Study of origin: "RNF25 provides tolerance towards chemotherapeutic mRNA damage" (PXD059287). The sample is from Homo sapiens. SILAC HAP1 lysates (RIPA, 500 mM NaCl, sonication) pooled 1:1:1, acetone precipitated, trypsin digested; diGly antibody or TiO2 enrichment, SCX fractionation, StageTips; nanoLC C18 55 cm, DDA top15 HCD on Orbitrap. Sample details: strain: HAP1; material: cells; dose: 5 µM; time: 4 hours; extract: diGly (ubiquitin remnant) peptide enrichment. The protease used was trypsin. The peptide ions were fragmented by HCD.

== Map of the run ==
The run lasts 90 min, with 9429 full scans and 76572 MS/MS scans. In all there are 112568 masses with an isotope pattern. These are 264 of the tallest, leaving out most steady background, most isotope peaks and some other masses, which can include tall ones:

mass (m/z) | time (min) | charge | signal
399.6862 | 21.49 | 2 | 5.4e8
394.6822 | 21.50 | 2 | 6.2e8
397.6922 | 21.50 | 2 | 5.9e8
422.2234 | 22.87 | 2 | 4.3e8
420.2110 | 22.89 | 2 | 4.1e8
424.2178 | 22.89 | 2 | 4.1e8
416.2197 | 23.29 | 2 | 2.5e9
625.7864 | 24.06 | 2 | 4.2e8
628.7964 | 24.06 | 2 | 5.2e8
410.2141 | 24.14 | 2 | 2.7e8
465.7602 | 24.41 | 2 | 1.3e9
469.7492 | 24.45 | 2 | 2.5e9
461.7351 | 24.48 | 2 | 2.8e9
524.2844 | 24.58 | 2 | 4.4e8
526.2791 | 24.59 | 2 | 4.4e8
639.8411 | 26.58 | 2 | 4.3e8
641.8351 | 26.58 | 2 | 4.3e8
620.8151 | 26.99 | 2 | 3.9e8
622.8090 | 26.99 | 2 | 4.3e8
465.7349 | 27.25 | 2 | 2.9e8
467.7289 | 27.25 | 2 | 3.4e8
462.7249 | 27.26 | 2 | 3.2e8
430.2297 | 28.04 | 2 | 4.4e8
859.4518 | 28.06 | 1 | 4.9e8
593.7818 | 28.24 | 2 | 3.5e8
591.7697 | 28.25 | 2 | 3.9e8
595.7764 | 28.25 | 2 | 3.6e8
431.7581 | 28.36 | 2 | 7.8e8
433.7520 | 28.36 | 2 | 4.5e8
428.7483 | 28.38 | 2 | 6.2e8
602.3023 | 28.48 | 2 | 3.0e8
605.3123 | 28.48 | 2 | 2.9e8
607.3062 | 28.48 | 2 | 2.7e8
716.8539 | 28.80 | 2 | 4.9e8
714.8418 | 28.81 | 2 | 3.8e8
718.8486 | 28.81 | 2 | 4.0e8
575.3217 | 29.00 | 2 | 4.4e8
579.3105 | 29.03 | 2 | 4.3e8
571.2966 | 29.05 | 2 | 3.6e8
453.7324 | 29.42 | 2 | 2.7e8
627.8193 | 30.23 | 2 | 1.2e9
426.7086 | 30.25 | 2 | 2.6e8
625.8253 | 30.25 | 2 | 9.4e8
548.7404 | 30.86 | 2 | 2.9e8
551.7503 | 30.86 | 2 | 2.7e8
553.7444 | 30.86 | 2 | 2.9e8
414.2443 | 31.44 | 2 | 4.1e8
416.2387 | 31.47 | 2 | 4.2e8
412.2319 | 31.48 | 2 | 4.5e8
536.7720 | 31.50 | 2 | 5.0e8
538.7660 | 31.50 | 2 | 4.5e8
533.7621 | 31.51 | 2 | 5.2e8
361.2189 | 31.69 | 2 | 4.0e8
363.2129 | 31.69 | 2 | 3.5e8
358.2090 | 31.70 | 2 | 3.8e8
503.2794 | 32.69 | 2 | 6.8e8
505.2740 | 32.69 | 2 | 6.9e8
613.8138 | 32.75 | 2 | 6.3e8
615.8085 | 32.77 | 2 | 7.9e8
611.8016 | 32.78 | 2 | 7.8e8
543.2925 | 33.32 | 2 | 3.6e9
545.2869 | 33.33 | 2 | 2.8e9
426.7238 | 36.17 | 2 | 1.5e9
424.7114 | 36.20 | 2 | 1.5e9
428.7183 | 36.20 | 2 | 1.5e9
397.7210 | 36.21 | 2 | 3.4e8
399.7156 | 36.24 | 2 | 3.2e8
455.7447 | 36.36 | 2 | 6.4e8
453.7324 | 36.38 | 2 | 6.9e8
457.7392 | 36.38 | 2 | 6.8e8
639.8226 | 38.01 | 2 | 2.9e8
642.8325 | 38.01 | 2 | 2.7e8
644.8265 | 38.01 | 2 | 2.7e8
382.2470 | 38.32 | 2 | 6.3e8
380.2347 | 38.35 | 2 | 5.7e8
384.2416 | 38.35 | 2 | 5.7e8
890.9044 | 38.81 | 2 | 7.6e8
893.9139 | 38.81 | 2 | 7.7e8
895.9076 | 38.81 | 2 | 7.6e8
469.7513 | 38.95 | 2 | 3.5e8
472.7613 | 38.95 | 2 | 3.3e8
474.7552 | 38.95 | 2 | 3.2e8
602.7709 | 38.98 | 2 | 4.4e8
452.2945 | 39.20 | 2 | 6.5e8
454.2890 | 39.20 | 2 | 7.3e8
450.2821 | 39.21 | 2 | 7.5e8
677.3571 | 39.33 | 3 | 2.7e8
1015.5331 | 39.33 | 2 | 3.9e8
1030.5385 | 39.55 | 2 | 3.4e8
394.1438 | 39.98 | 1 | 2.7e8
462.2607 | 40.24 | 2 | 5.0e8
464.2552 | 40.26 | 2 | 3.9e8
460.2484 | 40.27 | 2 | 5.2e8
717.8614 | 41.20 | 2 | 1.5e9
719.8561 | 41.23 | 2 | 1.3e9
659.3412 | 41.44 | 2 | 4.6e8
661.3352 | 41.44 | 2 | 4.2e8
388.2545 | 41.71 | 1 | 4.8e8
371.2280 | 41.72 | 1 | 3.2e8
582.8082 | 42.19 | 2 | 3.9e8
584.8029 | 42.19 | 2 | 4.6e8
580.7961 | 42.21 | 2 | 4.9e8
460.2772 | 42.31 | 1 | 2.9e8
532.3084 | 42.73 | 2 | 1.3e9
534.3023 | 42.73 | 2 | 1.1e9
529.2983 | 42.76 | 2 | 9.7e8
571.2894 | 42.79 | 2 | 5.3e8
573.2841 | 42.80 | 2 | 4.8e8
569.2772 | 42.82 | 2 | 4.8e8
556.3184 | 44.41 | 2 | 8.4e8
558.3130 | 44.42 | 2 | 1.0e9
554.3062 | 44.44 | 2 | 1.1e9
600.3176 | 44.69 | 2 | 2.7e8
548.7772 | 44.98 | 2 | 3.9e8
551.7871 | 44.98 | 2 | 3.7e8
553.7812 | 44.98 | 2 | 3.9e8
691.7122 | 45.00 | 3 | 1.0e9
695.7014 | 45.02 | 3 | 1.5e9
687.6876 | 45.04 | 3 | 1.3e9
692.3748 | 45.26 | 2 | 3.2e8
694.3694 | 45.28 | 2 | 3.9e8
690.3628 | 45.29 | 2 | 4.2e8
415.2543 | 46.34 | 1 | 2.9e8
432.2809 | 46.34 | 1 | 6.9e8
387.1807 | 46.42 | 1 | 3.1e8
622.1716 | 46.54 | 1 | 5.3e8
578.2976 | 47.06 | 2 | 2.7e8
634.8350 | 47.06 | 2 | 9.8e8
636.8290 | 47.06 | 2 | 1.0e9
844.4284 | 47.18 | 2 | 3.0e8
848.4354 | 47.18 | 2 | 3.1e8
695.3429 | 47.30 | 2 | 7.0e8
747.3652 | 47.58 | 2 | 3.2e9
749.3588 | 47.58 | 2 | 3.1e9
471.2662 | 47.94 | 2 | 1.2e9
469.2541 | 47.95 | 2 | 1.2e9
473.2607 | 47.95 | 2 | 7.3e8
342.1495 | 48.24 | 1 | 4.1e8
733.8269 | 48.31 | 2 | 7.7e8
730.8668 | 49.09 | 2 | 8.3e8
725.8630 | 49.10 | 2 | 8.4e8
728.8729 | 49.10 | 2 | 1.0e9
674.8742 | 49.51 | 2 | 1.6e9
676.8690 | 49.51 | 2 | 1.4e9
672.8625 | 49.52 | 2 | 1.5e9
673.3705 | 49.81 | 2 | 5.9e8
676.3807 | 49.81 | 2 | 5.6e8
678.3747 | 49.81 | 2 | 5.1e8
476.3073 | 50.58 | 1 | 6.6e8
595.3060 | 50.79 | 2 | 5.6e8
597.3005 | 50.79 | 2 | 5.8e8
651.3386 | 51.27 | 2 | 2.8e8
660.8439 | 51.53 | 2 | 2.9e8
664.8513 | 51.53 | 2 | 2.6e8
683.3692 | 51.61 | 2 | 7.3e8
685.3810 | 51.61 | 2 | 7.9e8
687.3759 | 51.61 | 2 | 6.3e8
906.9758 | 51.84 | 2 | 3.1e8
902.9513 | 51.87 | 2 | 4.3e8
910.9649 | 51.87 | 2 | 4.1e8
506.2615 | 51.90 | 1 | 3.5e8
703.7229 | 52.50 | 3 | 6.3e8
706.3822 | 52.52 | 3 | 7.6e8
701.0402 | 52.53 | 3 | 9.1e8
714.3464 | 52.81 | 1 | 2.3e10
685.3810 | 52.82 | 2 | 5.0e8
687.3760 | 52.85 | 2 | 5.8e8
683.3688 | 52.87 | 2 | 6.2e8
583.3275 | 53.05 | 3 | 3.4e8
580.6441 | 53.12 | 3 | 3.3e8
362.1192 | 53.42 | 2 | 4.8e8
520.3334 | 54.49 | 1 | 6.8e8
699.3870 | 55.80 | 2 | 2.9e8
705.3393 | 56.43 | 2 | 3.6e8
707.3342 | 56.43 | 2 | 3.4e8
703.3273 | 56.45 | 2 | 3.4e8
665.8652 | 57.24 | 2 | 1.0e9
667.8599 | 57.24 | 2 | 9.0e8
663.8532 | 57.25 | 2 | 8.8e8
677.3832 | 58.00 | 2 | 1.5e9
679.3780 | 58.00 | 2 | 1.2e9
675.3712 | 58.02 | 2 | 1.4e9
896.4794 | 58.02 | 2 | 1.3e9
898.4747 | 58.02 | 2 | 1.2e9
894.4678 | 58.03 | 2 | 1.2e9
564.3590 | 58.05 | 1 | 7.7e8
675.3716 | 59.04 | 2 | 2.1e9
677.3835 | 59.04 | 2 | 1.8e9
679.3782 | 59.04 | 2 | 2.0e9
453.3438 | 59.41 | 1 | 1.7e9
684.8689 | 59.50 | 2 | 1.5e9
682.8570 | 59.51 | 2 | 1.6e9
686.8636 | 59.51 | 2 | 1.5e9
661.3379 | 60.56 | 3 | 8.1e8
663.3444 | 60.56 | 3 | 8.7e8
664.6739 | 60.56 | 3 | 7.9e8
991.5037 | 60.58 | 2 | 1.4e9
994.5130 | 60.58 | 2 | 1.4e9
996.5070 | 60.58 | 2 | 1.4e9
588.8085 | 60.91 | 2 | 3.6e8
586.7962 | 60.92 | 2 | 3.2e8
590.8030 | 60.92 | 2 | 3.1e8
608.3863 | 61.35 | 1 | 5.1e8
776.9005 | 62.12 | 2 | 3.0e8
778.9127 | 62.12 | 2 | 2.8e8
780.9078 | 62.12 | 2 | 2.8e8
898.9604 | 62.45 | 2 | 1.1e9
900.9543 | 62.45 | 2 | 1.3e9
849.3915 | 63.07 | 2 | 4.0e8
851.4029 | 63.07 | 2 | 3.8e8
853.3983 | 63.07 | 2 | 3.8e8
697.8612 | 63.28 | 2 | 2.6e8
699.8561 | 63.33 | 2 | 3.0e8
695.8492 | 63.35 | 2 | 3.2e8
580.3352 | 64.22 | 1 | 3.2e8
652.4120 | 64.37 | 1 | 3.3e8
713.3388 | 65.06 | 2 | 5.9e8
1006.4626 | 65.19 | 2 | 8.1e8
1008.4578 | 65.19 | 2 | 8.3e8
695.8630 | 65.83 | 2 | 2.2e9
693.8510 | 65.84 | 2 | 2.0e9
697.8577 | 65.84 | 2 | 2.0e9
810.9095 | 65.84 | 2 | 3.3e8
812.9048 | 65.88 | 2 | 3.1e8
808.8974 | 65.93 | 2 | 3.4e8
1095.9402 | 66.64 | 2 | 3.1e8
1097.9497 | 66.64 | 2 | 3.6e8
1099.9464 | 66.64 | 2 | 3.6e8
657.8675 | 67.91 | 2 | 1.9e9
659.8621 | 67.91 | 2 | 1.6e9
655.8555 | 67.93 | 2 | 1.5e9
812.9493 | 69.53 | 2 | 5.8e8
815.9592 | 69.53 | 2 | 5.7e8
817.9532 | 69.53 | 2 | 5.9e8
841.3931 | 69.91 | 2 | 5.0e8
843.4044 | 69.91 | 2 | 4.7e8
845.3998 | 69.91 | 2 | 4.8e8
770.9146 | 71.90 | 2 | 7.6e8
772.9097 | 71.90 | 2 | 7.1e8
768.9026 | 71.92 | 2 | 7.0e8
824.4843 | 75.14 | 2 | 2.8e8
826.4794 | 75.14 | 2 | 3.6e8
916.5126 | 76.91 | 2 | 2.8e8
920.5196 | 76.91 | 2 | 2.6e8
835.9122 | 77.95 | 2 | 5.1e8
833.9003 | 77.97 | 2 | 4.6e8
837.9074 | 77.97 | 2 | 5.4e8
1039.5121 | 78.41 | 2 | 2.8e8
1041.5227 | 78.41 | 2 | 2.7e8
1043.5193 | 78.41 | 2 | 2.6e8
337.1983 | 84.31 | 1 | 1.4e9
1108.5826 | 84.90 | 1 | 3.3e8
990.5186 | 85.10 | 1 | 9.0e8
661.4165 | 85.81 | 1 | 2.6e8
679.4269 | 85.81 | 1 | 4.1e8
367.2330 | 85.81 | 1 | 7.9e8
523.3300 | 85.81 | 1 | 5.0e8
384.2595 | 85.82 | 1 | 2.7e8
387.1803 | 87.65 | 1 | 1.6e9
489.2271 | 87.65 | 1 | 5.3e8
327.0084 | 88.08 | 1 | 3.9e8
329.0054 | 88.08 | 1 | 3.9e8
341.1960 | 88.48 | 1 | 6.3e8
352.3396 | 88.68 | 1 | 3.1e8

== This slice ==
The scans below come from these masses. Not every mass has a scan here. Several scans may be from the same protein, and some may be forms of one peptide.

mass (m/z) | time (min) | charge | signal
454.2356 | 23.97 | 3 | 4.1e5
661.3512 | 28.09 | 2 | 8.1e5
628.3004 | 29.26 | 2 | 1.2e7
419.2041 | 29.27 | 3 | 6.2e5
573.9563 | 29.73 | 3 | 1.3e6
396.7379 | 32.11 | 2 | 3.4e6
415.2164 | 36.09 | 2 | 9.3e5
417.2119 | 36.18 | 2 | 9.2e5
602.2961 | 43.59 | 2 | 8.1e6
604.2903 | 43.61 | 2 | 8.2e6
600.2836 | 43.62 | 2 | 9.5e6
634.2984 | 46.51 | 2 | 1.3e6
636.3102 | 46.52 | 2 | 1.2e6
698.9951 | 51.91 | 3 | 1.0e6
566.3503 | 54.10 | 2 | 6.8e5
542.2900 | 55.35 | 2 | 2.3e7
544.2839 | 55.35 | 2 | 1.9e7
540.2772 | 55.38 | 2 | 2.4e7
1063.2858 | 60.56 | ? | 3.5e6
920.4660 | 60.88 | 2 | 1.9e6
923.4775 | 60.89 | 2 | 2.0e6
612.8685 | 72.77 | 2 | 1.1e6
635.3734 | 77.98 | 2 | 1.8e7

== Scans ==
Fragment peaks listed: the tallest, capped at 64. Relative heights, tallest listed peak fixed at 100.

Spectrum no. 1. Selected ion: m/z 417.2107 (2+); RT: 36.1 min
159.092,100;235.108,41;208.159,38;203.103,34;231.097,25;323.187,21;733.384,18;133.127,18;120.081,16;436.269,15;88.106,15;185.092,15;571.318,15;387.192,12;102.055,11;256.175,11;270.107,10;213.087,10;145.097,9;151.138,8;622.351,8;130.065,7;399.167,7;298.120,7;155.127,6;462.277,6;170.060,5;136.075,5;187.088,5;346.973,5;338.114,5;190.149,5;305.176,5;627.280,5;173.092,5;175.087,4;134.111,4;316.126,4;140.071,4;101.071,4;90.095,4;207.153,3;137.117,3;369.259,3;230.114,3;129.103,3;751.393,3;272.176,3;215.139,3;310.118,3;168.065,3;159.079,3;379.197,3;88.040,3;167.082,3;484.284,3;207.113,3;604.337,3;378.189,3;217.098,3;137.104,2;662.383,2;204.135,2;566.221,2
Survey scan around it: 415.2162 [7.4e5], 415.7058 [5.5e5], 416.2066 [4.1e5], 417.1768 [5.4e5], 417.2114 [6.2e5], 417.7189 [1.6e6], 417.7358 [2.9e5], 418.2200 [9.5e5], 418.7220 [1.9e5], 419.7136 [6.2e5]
Proposed peptides:
* DFSDITK[+8.0142] [fairly high]
Ion assignments: 155.127 y1 | 256.175 y2 | 369.259 y3 | 484.284 y4 | 571.318 y5 | 137.117 y1-H2O | 88.040 a1 | 235.108 a2 | 120.081 imm(F)

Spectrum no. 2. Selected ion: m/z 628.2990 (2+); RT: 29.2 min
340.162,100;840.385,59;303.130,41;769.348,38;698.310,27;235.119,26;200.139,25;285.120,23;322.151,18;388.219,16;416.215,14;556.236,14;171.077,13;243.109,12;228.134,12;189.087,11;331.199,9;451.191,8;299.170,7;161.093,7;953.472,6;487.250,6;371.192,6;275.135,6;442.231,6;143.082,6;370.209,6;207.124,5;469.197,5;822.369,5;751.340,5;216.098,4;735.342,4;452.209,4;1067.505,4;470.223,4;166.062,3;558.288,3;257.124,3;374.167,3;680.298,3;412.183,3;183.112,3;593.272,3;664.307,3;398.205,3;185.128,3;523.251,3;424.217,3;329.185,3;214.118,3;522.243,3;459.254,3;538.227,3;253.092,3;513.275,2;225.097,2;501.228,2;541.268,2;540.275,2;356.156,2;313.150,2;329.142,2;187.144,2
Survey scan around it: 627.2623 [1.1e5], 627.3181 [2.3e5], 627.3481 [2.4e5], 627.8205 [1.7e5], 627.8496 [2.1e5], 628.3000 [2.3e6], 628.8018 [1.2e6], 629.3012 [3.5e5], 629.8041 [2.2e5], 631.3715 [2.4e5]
Proposed peptides:
* STNIAAAASEPHS [high]
Ion assignments: 243.109 y2 | 340.162 y3 | 556.236 y5 | 698.310 y7 | 769.348 y8 | 840.385 y9 | 953.472 y10 | 1067.505 y11 | 189.087 b2 | 303.130 b3 | 416.215 b4 | 487.250 b5 | 558.288 b6 | 225.097 y2-H2O | 322.151 y3-H2O | 451.191 y4-H2O | 538.227 y5-H2O | 680.298 y7-H2O | 751.340 y8-H2O | 822.369 y9-H2O | 171.077 b2-H2O | 285.120 b3-H2O | 398.205 b4-H2O | 470.223 b5-NH3 | 540.275 b6-H2O | 161.093 a2 | 275.135 a3 | 388.219 a4 | 459.254 a5 | 143.082 int. AA | 185.128 int. IA | 200.139 int. NI-CO | 207.124 int. PH-CO | 214.118 int. AAA | 216.098 int. TN | 228.134 int. NI | 235.119 int. PH | 299.170 int. NIA | 329.185 int. TNI | 370.209 int. NIAA

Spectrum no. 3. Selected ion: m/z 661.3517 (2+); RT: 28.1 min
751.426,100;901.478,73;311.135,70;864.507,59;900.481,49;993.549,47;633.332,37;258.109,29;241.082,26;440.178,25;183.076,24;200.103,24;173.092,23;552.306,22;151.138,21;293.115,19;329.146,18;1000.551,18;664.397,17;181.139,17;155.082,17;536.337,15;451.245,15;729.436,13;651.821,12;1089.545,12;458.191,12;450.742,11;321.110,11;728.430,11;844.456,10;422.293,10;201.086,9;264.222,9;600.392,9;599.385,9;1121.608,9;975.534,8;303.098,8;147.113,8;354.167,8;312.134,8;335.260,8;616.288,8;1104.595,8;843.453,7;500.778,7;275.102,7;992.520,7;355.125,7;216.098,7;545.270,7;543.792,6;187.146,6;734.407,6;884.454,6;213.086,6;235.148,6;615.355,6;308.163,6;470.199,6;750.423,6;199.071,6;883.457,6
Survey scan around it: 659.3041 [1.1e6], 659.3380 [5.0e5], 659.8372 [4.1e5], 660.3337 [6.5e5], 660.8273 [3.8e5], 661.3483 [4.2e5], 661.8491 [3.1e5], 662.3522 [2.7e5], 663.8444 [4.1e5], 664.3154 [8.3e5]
Proposed peptides:
* EAQELSQNSAIK[+4.0251] [high]
Ion assignments: 151.138 y1 | 264.222 y2 | 335.260 y3 | 422.293 y4 | 536.337 y5 | 664.397 y6 | 751.426 y7 | 864.507 y8 | 993.549 y9 | 1121.608 y10 | 201.086 b2 | 329.146 b3 | 458.191 b4 | 734.407 y7-NH3 | 975.534 y9-H2O | 1104.595 y10-NH3 | 552.306 y10-H2O++ | 183.076 b2-H2O | 311.135 b3-H2O | 440.178 b4-H2O | 173.092 a2 | 200.103 int. AQ | 216.098 int. SQ | 258.109 int. QE

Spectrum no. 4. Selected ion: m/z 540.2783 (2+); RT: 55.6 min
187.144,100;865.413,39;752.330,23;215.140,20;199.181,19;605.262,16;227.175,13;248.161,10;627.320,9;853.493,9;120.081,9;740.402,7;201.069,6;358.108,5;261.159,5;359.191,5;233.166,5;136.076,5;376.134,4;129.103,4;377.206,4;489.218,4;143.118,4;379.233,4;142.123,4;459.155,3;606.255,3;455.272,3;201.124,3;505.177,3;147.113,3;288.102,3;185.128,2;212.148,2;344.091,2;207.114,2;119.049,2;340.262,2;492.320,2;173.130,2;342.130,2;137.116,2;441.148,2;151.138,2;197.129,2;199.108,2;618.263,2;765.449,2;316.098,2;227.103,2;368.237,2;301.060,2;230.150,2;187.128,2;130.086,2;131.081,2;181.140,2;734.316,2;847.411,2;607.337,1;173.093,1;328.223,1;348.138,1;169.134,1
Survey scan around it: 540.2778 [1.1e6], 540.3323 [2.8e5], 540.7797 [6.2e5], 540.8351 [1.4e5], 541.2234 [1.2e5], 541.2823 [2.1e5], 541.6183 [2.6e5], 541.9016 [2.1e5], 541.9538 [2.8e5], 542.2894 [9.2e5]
Proposed peptides:
* TIIFC[+125.0477]ETK [fairly high]
Ion assignments: 147.113 y1 | 248.161 y2 | 377.206 y3 | 605.262 y4 | 752.330 y5 | 865.413 y6 | 215.140 b2 | 328.223 b3 | 129.103 y1-H2O | 130.086 y1-NH3 | 230.150 y2-H2O | 359.191 y3-H2O | 734.316 y5-H2O | 847.411 y6-H2O | 197.129 b2-H2O | 187.144 a2 | 199.181 int. II-CO | 227.175 int. II | 233.166 int. IF-CO | 261.159 int. IF | 348.138 int. FC[+125.0477]-CO | 358.108 int. C[+125.0477]E | 376.134 int. FC[+125.0477] | 441.148 int. C[+125.0477]ET-H2O | 459.155 int. C[+125.0477]ET | 489.218 int. IFC[+125.0477] | 505.177 int. FC[+125.0477]E | 618.263 int. IFC[+125.0477]E | 120.081 imm(F)

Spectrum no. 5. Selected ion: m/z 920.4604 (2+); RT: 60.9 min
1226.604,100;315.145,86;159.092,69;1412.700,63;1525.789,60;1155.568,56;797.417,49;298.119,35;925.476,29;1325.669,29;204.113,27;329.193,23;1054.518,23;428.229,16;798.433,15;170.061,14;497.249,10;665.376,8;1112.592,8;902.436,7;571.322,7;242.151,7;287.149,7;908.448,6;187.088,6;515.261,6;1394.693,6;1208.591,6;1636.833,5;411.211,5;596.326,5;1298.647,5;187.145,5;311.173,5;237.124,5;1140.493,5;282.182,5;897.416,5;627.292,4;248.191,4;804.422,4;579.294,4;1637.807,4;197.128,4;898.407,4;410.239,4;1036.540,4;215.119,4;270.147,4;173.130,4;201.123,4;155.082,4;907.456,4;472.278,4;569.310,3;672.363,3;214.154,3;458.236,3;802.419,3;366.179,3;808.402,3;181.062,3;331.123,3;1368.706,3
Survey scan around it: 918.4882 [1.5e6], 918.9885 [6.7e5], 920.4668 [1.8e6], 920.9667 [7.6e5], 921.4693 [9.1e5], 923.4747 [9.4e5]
Proposed peptides:
* WQLSVATEQPELEGPR [fairly high]
Ion assignments: 329.193 y3 | 458.236 y4 | 571.322 y5 | 797.417 y7 | 925.476 y8 | 1054.518 y9 | 1155.568 y10 | 1226.604 y11 | 1325.669 y12 | 1412.700 y13 | 1525.789 y14 | 315.145 b2 | 428.229 b3 | 515.261 b4 | 907.456 y8-H2O | 908.448 y8-NH3 | 1208.591 y11-H2O | 1394.693 y13-H2O | 1636.833 y15-NH3 | 298.119 b2-NH3 | 497.249 b4-H2O | 596.326 b5-H2O | 287.149 a2 | 155.082 int. GP | 173.130 int. LS-CO | 201.123 int. LS | 214.154 int. QL-CO | 242.151 int. QL | 159.092 imm(W)

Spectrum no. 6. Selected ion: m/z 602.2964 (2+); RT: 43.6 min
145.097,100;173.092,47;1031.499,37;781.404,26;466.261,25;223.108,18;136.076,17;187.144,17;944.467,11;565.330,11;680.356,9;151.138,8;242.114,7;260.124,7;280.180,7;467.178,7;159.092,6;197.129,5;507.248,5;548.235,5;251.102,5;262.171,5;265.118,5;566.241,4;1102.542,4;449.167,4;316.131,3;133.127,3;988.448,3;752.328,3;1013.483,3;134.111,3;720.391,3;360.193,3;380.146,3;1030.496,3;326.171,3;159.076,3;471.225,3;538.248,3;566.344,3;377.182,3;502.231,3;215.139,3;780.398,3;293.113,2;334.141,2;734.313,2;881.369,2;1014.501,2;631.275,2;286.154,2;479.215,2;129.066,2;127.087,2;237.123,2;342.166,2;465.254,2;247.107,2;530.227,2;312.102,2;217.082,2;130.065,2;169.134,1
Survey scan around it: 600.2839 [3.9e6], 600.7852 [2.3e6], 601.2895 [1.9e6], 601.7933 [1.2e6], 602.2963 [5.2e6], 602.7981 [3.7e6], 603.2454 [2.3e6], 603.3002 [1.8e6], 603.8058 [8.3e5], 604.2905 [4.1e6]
Proposed peptides:
* TASYTDVWEK[+4.0251] [high]
Ion assignments: 151.138 y1 | 280.180 y2 | 466.261 y3 | 565.330 y4 | 680.356 y5 | 781.404 y6 | 944.467 y7 | 1031.499 y8 | 1102.542 y9 | 173.092 b2 | 260.124 b3 | 133.127 y1-H2O | 134.111 y1-NH3 | 262.171 y2-H2O | 1013.483 y8-H2O | 507.248 y8-H2O++ | 242.114 b3-H2O | 145.097 a2 | 159.076 int. AS | 217.082 int. TD | 223.108 int. SY-CO | 237.123 int. YT-CO | 247.107 int. YT-H2O | 251.102 int. SY | 265.118 int. YT | 286.154 int. VW | 316.131 int. WE | 380.146 int. YTD | 467.178 int. SYTD | 479.215 int. YTDV | 502.231 int. TDVW | 530.227 int. DVWE | 136.076 imm(Y) | 159.092 imm(W)

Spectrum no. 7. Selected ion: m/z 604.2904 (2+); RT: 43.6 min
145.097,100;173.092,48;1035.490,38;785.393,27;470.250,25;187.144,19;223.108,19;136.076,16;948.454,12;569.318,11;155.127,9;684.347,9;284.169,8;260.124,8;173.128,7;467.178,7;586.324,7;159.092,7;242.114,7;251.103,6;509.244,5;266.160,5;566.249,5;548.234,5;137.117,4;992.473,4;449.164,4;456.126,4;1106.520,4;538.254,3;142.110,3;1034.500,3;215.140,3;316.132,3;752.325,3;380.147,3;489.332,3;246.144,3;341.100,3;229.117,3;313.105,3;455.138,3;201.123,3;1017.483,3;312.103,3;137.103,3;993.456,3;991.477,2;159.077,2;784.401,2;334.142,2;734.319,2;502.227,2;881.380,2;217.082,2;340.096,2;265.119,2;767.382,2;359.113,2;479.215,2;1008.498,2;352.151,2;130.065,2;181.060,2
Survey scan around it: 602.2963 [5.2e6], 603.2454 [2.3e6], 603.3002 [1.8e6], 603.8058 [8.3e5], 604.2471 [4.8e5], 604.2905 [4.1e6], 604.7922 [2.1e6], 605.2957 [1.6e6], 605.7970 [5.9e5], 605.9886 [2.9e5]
Compared with scan 6, the neutral mass is about 3.99 Da heavier. Recurring here: that scan's b2 and b3. Moved by the same mass: scan 6's y1 to 155.127, y2 to 284.169, y3 to 470.250, y4 to 569.318, y5 to 684.347.
Proposed peptides:
* TASYTDVWEK[+8.0142] [high]
Ion assignments: 155.127 y1 | 284.169 y2 | 470.250 y3 | 569.318 y4 | 684.347 y5 | 785.393 y6 | 948.454 y7 | 1035.490 y8 | 1106.520 y9 | 173.092 b2 | 260.124 b3 | 137.117 y1-H2O | 266.160 y2-H2O | 767.382 y6-H2O | 1017.483 y8-H2O | 509.244 y8-H2O++ | 242.114 b3-H2O | 145.097 a2 | 159.077 int. AS | 217.082 int. TD | 223.108 int. SY-CO | 251.103 int. SY | 265.119 int. YT | 316.132 int. WE | 334.142 int. SYT-H2O | 352.151 int. SYT | 380.147 int. YTD | 467.178 int. SYTD | 479.215 int. YTDV | 502.227 int. TDVW | 136.076 imm(Y) | 159.092 imm(W)

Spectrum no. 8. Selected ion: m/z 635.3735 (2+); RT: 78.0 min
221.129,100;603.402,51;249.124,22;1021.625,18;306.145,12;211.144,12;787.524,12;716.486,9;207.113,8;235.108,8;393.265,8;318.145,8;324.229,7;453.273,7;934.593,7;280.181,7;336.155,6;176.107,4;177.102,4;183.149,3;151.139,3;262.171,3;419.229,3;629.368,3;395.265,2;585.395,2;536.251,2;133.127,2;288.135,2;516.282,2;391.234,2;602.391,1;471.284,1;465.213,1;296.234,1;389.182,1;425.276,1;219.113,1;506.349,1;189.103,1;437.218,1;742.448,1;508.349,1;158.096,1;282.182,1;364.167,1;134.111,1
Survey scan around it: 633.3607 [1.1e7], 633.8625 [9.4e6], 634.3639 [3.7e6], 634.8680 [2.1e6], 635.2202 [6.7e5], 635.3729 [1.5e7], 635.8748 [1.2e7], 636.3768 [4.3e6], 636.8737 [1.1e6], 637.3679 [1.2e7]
Proposed peptides:
* TFSFAIPLIEK[+4.0251] [high]
Ion assignments: 151.139 y1 | 280.181 y2 | 393.265 y3 | 506.349 y4 | 603.402 y5 | 716.486 y6 | 787.524 y7 | 934.593 y8 | 1021.625 y9 | 249.124 b2 | 336.155 b3 | 133.127 y1-H2O | 134.111 y1-NH3 | 262.171 y2-H2O | 585.395 y5-H2O | 318.145 b3-H2O | 465.213 b4-H2O | 536.251 b5-H2O | 221.129 a2 | 183.149 int. IP-CO | 207.113 int. FS-CO | 211.144 int. IP | 219.113 int. FA | 235.108 int. FS | 282.182 int. AIP | 288.135 int. SFA-H2O | 306.145 int. SFA | 324.229 int. IPL | 395.265 int. AIPL | 419.229 int. SFAI | 453.273 int. PLIE

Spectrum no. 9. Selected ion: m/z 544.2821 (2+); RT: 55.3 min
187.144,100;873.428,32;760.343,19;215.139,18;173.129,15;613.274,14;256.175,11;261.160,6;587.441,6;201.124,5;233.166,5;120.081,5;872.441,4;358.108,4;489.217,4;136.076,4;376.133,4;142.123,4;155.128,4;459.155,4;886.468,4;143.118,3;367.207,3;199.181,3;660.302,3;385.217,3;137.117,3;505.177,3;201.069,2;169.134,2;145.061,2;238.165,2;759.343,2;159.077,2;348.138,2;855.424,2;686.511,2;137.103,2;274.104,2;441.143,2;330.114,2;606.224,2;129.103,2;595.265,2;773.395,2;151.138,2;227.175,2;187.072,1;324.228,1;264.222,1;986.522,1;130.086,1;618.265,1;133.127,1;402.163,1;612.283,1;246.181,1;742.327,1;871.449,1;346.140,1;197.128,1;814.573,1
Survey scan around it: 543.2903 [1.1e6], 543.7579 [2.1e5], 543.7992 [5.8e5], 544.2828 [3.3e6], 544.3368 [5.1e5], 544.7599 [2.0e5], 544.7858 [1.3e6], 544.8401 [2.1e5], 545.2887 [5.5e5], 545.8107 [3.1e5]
Relative to scan 4, the neutral mass is about 8.01 Da heavier. The peaks in common include that scan's b2. Shifted by that mass: scan 4's y2 to 256.175, y3 to 385.217, y4 to 613.274, y5 to 760.343, y6 to 873.428.
Proposed peptides:
* TIIFC[+125.0477]ETK[+8.0142] [fairly high]
Ion assignments: 155.128 y1 | 256.175 y2 | 385.217 y3 | 613.274 y4 | 760.343 y5 | 873.428 y6 | 215.139 b2 | 137.117 y1-H2O | 238.165 y2-H2O | 367.207 y3-H2O | 595.265 y4-H2O | 742.327 y5-H2O | 855.424 y6-H2O | 197.128 b2-H2O | 187.144 a2 | 199.181 int. II-CO | 227.175 int. II | 233.166 int. IF-CO | 261.160 int. IF | 330.114 int. C[+125.0477]E-CO | 348.138 int. FC[+125.0477]-CO | 358.108 int. C[+125.0477]E | 376.133 int. FC[+125.0477] | 441.143 int. C[+125.0477]ET-H2O | 459.155 int. C[+125.0477]ET | 489.217 int. IFC[+125.0477] | 505.177 int. FC[+125.0477]E | 606.224 int. FC[+125.0477]ET | 120.081 imm(F)

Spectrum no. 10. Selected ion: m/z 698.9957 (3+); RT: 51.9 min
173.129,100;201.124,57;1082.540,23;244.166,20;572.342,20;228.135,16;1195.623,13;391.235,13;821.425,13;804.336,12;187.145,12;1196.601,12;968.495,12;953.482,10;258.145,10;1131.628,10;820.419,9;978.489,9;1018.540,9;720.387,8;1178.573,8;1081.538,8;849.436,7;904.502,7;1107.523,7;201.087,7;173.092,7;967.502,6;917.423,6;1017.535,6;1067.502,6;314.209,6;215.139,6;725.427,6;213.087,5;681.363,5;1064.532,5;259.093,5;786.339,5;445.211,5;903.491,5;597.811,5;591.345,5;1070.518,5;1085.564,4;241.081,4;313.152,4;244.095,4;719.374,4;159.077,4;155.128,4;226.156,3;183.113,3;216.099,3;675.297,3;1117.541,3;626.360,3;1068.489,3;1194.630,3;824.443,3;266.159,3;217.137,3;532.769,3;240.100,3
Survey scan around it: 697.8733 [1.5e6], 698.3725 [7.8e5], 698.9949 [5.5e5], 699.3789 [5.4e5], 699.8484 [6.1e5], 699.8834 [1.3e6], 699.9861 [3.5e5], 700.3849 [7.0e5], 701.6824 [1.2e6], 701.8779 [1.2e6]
Proposed peptides:
* SDK[+114.0429]TEEIAEEEETVFPK [high]
Ion assignments: 244.166 y2 | 391.235 y3 | 591.345 y5 | 720.387 y6 | 849.436 y7 | 978.489 y8 | 1107.523 y9 | 1178.573 y10 | 445.211 b3 | 675.297 b5 | 804.336 b6 | 917.423 b7 | 226.156 y2-H2O | 786.339 b6-H2O
Another precursor seems to contribute: TVINFTM[+15.9949]PNTIK [z=2] - 201.124 b2 | 314.209 b3 | 572.342 y5 | 719.374 y6 | 820.419 y7 | 1081.538 y9

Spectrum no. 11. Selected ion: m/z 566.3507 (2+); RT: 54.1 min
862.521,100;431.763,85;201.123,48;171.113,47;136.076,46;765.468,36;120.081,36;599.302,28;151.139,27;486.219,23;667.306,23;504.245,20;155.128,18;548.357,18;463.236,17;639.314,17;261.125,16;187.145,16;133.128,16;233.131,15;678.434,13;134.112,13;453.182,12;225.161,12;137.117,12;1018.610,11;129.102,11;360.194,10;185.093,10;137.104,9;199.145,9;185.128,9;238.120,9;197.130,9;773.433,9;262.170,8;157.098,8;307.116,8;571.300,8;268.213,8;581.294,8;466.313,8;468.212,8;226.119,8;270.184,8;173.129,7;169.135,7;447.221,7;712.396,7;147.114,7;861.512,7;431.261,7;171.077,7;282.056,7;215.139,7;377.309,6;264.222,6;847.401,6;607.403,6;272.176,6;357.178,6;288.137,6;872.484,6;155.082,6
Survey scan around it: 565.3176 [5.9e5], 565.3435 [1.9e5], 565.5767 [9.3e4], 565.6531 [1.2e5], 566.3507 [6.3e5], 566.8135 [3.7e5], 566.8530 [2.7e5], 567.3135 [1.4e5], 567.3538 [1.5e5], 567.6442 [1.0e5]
Proposed peptides:
* IGVPSATEIIK[+4.0251] [high]
Ion assignments: 151.139 y1 | 264.222 y2 | 377.309 y3 | 607.403 y5 | 678.434 y6 | 765.468 y7 | 862.521 y8 | 431.763 y8++ | 1018.610 y10 | 171.113 b2 | 270.184 b3 | 133.128 y1-H2O | 134.112 y1-NH3 | 357.178 int. PSAT | 486.219 int. PSATE | 599.302 int. PSATEI

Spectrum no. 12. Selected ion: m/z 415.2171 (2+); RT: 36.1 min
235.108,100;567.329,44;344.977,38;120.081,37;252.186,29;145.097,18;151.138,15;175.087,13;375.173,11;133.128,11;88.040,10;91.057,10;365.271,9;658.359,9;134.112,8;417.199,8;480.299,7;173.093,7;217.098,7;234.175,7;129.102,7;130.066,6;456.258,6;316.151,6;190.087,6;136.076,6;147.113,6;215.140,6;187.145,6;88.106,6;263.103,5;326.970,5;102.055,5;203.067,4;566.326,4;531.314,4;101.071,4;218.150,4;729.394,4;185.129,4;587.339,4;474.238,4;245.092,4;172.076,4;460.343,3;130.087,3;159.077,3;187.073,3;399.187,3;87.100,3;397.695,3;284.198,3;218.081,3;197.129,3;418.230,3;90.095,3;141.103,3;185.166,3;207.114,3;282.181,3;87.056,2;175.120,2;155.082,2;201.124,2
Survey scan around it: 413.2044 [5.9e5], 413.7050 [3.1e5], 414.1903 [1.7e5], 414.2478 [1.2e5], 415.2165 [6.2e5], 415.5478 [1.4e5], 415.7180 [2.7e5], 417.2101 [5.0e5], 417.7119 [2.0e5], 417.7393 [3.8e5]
Against scan 1, this peptide measures about 3.99 Da lighter. Moved by the same mass: that scan's y1 to 151.138, y2 to 252.186, y3 to 365.271, y4 to 480.299, y5 to 567.329.
Proposed peptides:
* DFSDITK[+4.0251] [high]
Ion assignments: 151.138 y1 | 252.186 y2 | 365.271 y3 | 480.299 y4 | 567.329 y5 | 263.103 b2 | 133.128 y1-H2O | 134.112 y1-NH3 | 234.175 y2-H2O | 245.092 b2-H2O | 88.040 a1 | 235.108 a2 | 187.145 int. IT-CO | 197.129 int. IT-H2O | 203.067 int. SD | 215.140 int. IT | 316.151 int. SDI | 417.199 int. SDIT | 120.081 imm(F)

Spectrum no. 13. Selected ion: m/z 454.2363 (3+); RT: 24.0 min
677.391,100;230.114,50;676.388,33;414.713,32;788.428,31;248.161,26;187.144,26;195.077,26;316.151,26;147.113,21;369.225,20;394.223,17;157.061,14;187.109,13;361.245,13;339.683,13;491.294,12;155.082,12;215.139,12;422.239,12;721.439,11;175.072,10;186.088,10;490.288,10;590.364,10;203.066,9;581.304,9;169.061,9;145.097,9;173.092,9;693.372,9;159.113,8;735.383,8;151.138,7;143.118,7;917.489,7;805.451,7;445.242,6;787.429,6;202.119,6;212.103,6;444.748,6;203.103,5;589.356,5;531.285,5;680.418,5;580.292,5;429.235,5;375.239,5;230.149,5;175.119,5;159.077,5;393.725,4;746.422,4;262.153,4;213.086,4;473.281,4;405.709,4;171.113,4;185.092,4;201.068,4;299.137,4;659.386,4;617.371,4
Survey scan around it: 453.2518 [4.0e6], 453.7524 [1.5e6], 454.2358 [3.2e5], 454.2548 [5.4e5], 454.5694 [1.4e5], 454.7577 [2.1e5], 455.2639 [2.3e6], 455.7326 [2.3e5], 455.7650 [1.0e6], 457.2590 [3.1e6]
Proposed peptides: none found

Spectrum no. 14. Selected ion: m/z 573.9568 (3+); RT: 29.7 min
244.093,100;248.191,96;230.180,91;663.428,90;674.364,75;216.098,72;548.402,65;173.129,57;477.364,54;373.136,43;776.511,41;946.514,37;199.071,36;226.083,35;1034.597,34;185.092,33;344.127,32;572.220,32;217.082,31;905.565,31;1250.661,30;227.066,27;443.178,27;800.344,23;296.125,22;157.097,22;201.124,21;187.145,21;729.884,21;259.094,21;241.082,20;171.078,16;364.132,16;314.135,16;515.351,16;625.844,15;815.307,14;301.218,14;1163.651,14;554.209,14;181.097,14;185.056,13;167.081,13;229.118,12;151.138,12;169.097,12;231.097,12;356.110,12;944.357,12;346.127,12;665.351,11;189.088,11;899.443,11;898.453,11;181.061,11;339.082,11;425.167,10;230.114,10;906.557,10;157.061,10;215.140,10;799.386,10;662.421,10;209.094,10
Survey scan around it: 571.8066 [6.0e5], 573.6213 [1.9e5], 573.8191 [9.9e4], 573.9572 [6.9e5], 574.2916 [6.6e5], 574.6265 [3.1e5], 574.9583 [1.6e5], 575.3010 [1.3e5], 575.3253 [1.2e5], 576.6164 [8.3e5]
Proposed peptides:
* NEEPSEEEIDAPK[+4.0251]PK[+4.0251] [high]
Ion assignments: 151.138 y1 | 248.191 y2 | 477.364 y4 | 548.402 y5 | 663.428 y6 | 776.511 y7 | 1034.597 y9 | 1163.651 y10 | 1250.661 y11 | 625.844 y11++ | 674.364 y12++ | 244.093 b2 | 373.136 b3 | 815.307 b7 | 944.357 b8 | 230.180 y2-H2O | 729.884 y13-H2O++ | 226.083 b2-H2O | 227.066 b2-NH3 | 356.110 b3-NH3 | 216.098 a2 | 157.097 int. PS-CO | 167.081 int. PS-H2O | 169.097 int. AP | 185.092 int. PS | 189.088 int. SE-CO | 199.071 int. SE-H2O | 201.124 int. ID-CO | 217.082 int. SE | 229.118 int. ID | 231.097 int. EE-CO | 241.082 int. EE-H2O | 259.094 int. EE | 296.125 int. EPS-H2O | 301.218 int. APK[+4.0251] | 314.135 int. EPS | 346.127 int. SEE | 443.178 int. EEPS | 572.220 int. PSEEE

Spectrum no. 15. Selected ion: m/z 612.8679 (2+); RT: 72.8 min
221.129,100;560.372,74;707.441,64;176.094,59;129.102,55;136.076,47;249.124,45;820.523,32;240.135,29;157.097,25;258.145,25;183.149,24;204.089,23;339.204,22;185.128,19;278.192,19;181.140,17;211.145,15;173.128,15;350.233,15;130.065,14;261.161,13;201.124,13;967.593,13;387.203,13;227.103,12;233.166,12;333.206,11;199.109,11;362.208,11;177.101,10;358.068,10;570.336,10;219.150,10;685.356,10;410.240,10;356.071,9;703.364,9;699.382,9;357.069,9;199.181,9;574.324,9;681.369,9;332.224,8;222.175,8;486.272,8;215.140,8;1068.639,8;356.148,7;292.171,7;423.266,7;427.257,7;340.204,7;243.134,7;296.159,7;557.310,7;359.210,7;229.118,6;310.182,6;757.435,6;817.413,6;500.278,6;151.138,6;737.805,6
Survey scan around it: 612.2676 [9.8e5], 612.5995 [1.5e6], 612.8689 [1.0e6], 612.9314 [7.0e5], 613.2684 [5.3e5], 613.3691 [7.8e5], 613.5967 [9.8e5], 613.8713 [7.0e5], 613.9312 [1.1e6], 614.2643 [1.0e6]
Proposed peptides:
* GVTFLFPIQAK[+4.0251] [high]
Ion assignments: 151.138 y1 | 222.175 y2 | 350.233 y3 | 560.372 y5 | 707.441 y6 | 820.523 y7 | 967.593 y8 | 1068.639 y9 | 157.097 b2 | 258.145 b3 | 332.224 y3-H2O | 333.206 y3-NH3 | 240.135 b3-H2O | 387.203 b4-H2O | 129.102 a2 | 339.204 int. PIQ | 362.208 int. TFL | 410.240 int. PIQA | 486.272 int. FPIQ

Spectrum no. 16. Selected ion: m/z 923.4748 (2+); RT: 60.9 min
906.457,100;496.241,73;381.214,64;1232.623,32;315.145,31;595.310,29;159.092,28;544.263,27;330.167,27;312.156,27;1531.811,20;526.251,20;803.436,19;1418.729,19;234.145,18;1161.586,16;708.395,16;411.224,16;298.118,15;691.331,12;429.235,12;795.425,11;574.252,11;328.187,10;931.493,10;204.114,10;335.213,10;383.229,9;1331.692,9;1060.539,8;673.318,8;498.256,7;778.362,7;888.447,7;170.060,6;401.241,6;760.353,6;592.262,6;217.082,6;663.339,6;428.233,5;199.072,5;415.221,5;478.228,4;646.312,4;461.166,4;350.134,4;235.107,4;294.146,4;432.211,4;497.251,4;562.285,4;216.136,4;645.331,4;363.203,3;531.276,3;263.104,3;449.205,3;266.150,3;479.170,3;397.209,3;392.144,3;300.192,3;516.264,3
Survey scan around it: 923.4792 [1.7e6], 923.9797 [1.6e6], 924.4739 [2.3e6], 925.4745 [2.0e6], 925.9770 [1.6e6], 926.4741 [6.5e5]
Compared with scan 5, the neutral mass is about 6.03 Da heavier. Recurring here: scan 5's b2 and b3. Shifted by that mass: scan 5's y3 to 335.213, y7 to 803.436, y8 to 931.493, y9 to 1060.539, y10 to 1161.586.
Proposed peptides:
* WQLSVATEQPELEGPR[+6.0201] [high]
Ion assignments: 335.213 y3 | 803.436 y7 | 931.493 y8 | 1060.539 y9 | 1161.586 y10 | 1232.623 y11 | 1331.692 y12 | 1418.729 y13 | 1531.811 y14 | 315.145 b2 | 428.233 b3 | 298.118 b2-NH3 | 497.251 b4-H2O | 300.192 int. LSV | 397.209 int. LEGP | 526.251 int. PELEG | 159.092 imm(W)

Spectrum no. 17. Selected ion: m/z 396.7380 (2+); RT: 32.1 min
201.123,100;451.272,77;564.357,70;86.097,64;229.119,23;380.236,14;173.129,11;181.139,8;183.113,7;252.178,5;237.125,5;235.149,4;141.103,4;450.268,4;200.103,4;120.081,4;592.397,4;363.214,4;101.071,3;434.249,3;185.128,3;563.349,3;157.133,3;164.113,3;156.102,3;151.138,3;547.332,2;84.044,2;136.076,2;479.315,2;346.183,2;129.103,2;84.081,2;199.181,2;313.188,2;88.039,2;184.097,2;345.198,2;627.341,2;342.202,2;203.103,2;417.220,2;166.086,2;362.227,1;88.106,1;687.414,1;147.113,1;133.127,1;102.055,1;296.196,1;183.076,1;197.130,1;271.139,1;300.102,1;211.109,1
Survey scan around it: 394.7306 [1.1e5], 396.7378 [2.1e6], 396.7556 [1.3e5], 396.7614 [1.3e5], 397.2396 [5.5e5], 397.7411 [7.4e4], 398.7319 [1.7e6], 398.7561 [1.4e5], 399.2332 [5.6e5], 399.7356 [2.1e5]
Proposed peptides:
* DLIAQAR[+6.0201] [medium]
* DLLAQAR[+6.0201] [very low]
Ion assignments, assuming the first: 181.139 y1 | 252.178 y2 | 380.236 y3 | 451.272 y4 | 564.357 y5 | 229.119 b2 | 342.202 b3 | 164.113 y1-NH3 | 235.149 y2-NH3 | 362.227 y3-H2O | 434.249 y4-NH3 | 547.332 y5-NH3 | 211.109 b2-H2O | 88.039 a1 | 201.123 a2 | 157.133 int. IA-CO | 185.128 int. IA | 200.103 int. AQ | 271.139 int. AQA | 313.188 int. IAQ | 84.044 imm(Q-NH3) | 86.097 imm(L/I) | 101.071 imm(Q)

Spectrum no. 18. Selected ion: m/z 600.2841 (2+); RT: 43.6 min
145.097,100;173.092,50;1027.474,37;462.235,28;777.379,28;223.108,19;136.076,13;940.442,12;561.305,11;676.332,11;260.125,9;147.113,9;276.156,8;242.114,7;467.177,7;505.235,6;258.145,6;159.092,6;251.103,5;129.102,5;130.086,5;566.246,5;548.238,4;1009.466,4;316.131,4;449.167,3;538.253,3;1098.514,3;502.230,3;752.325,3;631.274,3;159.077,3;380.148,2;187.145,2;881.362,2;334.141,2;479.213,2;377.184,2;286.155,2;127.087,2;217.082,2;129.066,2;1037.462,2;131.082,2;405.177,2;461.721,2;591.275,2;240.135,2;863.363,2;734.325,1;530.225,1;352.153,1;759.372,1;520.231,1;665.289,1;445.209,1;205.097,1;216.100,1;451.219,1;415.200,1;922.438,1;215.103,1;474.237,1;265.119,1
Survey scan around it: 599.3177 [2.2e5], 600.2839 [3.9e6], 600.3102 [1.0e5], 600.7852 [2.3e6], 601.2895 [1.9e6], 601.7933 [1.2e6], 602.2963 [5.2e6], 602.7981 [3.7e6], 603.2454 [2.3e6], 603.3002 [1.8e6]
Relative to scan 6, this peptide measures about 4.02 Da lighter. The peaks in common include scan 6's b2 and b3. Shifted by that mass: scan 6's y1 to 147.113, y2 to 276.156, y3 to 462.235, y4 to 561.305, y5 to 676.332.
Proposed peptides:
* TASYTDVWEK [high]
Ion assignments: 147.113 y1 | 276.156 y2 | 462.235 y3 | 561.305 y4 | 676.332 y5 | 777.379 y6 | 940.442 y7 | 1027.474 y8 | 1098.514 y9 | 173.092 b2 | 260.125 b3 | 129.102 y1-H2O | 130.086 y1-NH3 | 258.145 y2-H2O | 445.209 y3-NH3 | 759.372 y6-H2O | 922.438 y7-H2O | 461.721 y7-H2O++ | 1009.466 y8-H2O | 505.235 y8-H2O++ | 242.114 b3-H2O | 405.177 b4-H2O | 145.097 a2 | 591.275 p-H2O++ | 131.082 int. AS-CO | 159.077 int. AS | 215.103 int. DV | 217.082 int. TD | 223.108 int. SY-CO | 251.103 int. SY | 265.119 int. YT | 286.155 int. VW | 316.131 int. WE | 334.141 int. SYT-H2O | 352.153 int. SYT | 380.148 int. YTD | 415.200 int. VWE | 467.177 int. SYTD | 479.213 int. YTDV | 502.230 int. TDVW | 530.225 int. DVWE | 136.076 imm(Y) | 159.092 imm(W)

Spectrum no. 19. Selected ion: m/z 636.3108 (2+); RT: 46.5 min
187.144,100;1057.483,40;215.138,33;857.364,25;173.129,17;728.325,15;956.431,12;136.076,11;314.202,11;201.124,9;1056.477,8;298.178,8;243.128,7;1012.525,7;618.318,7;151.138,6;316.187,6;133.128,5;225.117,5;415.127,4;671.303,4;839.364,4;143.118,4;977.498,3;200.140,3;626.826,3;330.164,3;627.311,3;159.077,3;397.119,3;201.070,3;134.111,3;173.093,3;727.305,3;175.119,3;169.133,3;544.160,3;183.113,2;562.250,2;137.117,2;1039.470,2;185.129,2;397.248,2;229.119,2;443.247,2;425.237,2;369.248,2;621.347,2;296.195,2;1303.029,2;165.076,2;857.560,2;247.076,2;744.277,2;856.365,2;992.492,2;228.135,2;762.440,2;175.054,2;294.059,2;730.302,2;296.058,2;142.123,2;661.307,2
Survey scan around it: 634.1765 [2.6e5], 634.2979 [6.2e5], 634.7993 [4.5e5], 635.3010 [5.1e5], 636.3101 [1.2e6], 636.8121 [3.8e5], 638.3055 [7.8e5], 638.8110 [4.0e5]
Proposed peptides:
* TLTVEGC[+125.0477]EYK[+4.0251] [fairly high]
Ion assignments: 151.138 y1 | 314.202 y2 | 443.247 y3 | 671.303 y4 | 728.325 y5 | 857.364 y6 | 956.431 y7 | 1057.483 y8 | 215.138 b2 | 316.187 b3 | 133.128 y1-H2O | 134.111 y1-NH3 | 425.237 y3-H2O | 839.364 y6-H2O | 1039.470 y8-H2O | 298.178 b3-H2O | 397.248 b4-H2O | 187.144 a2 | 627.311 p-H2O++ | 173.129 int. TV-CO | 183.113 int. TV-H2O | 201.124 int. TV | 229.119 int. VE | 330.164 int. TVE | 397.119 int. EGC[+125.0477]-H2O | 415.127 int. EGC[+125.0477] | 136.076 imm(Y)

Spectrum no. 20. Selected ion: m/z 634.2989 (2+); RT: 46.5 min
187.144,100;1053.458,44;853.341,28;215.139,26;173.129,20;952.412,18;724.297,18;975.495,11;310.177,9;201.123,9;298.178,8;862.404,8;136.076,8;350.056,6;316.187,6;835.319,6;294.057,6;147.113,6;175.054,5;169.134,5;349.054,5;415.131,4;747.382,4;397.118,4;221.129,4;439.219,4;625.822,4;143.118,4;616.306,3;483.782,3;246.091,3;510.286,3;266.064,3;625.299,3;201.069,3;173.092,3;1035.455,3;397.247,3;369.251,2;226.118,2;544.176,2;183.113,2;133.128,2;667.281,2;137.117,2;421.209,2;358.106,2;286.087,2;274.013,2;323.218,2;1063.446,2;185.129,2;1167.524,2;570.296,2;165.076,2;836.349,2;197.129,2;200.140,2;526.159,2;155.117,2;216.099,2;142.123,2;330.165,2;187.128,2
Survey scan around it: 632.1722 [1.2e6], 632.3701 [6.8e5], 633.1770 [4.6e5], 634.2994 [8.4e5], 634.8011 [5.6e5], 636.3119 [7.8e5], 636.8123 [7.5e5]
Against scan 19, the neutral mass is about 4.02 Da lighter. The peaks in common include scan 19's b2 and b3. Shifted by that mass: that scan's y1 to 147.113, y2 to 310.177, y3 to 439.219, y4 to 667.281, y5 to 724.297.
Proposed peptides:
* TLTVEGC[+125.0477]EYK [fairly high]
Ion assignments: 147.113 y1 | 310.177 y2 | 439.219 y3 | 667.281 y4 | 724.297 y5 | 853.341 y6 | 952.412 y7 | 1053.458 y8 | 215.139 b2 | 316.187 b3 | 421.209 y3-H2O | 1035.455 y8-H2O | 197.129 b2-H2O | 298.178 b3-H2O | 397.247 b4-H2O | 187.144 a2 | 625.299 p-H2O++ | 173.129 int. TV-CO | 183.113 int. TV-H2O | 201.123 int. TV | 286.087 int. GC[+125.0477] | 330.165 int. TVE | 358.106 int. C[+125.0477]E | 397.118 int. EGC[+125.0477]-H2O | 415.131 int. EGC[+125.0477] | 136.076 imm(Y)

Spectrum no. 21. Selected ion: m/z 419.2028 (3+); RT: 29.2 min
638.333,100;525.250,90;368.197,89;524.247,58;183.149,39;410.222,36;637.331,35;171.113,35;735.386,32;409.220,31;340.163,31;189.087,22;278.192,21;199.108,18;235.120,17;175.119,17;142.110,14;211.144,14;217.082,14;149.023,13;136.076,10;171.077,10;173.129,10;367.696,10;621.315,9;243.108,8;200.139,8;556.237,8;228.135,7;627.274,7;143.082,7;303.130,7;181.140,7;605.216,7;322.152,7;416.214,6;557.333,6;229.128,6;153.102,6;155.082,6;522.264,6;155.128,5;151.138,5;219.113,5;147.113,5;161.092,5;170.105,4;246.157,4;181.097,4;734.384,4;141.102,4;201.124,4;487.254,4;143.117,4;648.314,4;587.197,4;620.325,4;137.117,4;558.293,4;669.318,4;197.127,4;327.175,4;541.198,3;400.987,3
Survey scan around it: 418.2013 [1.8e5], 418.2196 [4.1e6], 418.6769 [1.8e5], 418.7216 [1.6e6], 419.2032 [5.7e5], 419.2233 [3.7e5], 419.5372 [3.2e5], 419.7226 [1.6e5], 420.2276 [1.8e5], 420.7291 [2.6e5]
Same neutral mass as scan 2, at another charge and at about the same time. Recurring here: scan 2's b2, b3, b4, b5, b6, y2, y3 and y5.
Proposed peptides:
* STNIAAAASEPHS [high]
Ion assignments: 243.108 y2 | 340.163 y3 | 556.237 y5 | 627.274 y6 | 189.087 b2 | 303.130 b3 | 416.214 b4 | 487.254 b5 | 558.293 b6 | 322.152 y3-H2O | 525.250 y11-H2O++ | 171.077 b2-H2O | 161.092 a2
Another precursor seems to contribute: TPIDYAR [z=2] - 175.119 y1 | 199.108 b2 | 246.157 y2 | 409.220 y3 | 524.247 y4 | 637.331 y5 | 734.384 y6

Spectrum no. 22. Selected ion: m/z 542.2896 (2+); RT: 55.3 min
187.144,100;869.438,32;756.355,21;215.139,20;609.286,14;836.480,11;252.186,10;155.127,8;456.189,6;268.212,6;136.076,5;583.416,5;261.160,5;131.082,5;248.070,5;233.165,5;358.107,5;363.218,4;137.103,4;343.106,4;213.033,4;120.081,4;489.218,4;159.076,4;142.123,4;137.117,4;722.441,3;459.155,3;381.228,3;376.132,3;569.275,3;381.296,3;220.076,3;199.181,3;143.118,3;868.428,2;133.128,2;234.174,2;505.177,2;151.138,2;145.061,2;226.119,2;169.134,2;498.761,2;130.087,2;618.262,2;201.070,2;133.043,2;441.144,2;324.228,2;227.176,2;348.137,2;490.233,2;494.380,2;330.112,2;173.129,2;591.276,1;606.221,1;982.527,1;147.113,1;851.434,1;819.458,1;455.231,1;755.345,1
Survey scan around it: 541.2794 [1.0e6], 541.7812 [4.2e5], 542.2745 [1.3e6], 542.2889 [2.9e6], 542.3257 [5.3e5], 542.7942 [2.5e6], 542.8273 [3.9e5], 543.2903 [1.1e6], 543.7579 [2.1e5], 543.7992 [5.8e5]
Compared with scan 4, the neutral mass is about 4.02 Da heavier. Recurring here: scan 4's b2. Shifted by that mass: that scan's y1 to 151.138, y2 to 252.186, y3 to 381.228, y4 to 609.286, y5 to 756.355.
Proposed peptides:
* TIIFC[+125.0477]ETK[+4.0251] [fairly high]
Ion assignments: 151.138 y1 | 252.186 y2 | 381.228 y3 | 609.286 y4 | 756.355 y5 | 869.438 y6 | 982.527 y7 | 215.139 b2 | 133.128 y1-H2O | 234.174 y2-H2O | 363.218 y3-H2O | 591.276 y4-H2O | 851.434 y6-H2O | 187.144 a2 | 199.181 int. II-CO | 227.176 int. II | 233.165 int. IF-CO | 261.160 int. IF | 330.112 int. C[+125.0477]E-CO | 348.137 int. FC[+125.0477]-CO | 358.107 int. C[+125.0477]E | 376.132 int. FC[+125.0477] | 441.144 int. C[+125.0477]ET-H2O | 459.155 int. C[+125.0477]ET | 489.218 int. IFC[+125.0477] | 505.177 int. FC[+125.0477]E | 606.221 int. FC[+125.0477]ET | 618.262 int. IFC[+125.0477]E | 120.081 imm(F)

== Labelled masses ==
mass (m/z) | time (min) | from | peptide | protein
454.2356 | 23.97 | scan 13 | unassigned | -
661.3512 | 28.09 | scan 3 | EAQELSQNSAIK[+4.0251] | DDX21
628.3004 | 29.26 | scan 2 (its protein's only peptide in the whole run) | STNIAAAASEPHS | HDDC2 (rests on one peptide)
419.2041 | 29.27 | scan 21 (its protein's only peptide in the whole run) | STNIAAAASEPHS | HDDC2 (rests on one peptide)
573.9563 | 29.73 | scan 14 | NEEPSEEEIDAPK[+4.0251]PK[+4.0251] | DDX21
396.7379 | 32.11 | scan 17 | DLIAQAR[+6.0201] (I or L uncertain) | DDX21 (or a close relative)
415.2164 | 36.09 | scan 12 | DFSDITK[+4.0251] | DDX21
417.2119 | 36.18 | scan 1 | DFSDITK[+8.0142] | DDX21
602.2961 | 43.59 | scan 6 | TASYTDVWEK[+4.0251] | GLT8D1
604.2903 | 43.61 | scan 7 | TASYTDVWEK[+8.0142] | GLT8D1
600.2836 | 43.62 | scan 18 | TASYTDVWEK | GLT8D1
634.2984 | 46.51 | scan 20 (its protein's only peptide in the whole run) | TLTVEGC[+125.0477]EYK | PSME4 (rests on one peptide)
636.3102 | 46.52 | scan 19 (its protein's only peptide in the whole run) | TLTVEGC[+125.0477]EYK[+4.0251] | PSME4 (rests on one peptide)
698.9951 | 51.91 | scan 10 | SDK[+114.0429]TEEIAEEEETVFPK | DDX21
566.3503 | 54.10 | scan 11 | IGVPSATEIIK[+4.0251] | DDX21
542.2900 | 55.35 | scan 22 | TIIFC[+125.0477]ETK[+4.0251] | DDX21
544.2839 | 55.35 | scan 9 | TIIFC[+125.0477]ETK[+8.0142] | DDX21
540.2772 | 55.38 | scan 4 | TIIFC[+125.0477]ETK | DDX21
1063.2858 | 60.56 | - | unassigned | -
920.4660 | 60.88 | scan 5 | WQLSVATEQPELEGPR | DDX21
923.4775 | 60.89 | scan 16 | WQLSVATEQPELEGPR[+6.0201] | DDX21
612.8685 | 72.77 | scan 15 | GVTFLFPIQAK[+4.0251] | DDX21
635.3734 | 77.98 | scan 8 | TFSFAIPLIEK[+4.0251] | DDX21

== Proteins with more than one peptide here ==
- Scans 1, 3, 4, 5, 8, 9, 10, 11, 12, 14, 15, 16, 17 and 22: 10 peptides of Nucleolar RNA helicase 2 (DDX21, Q9NR30). These scans cover residues 38-54, 117-131, 205-215, 225-231, 237-247, 279-285, 441-448, 450-461, 563-573 and 703-718 of its 783 residues. 1 of the peptides could also come from a close relative.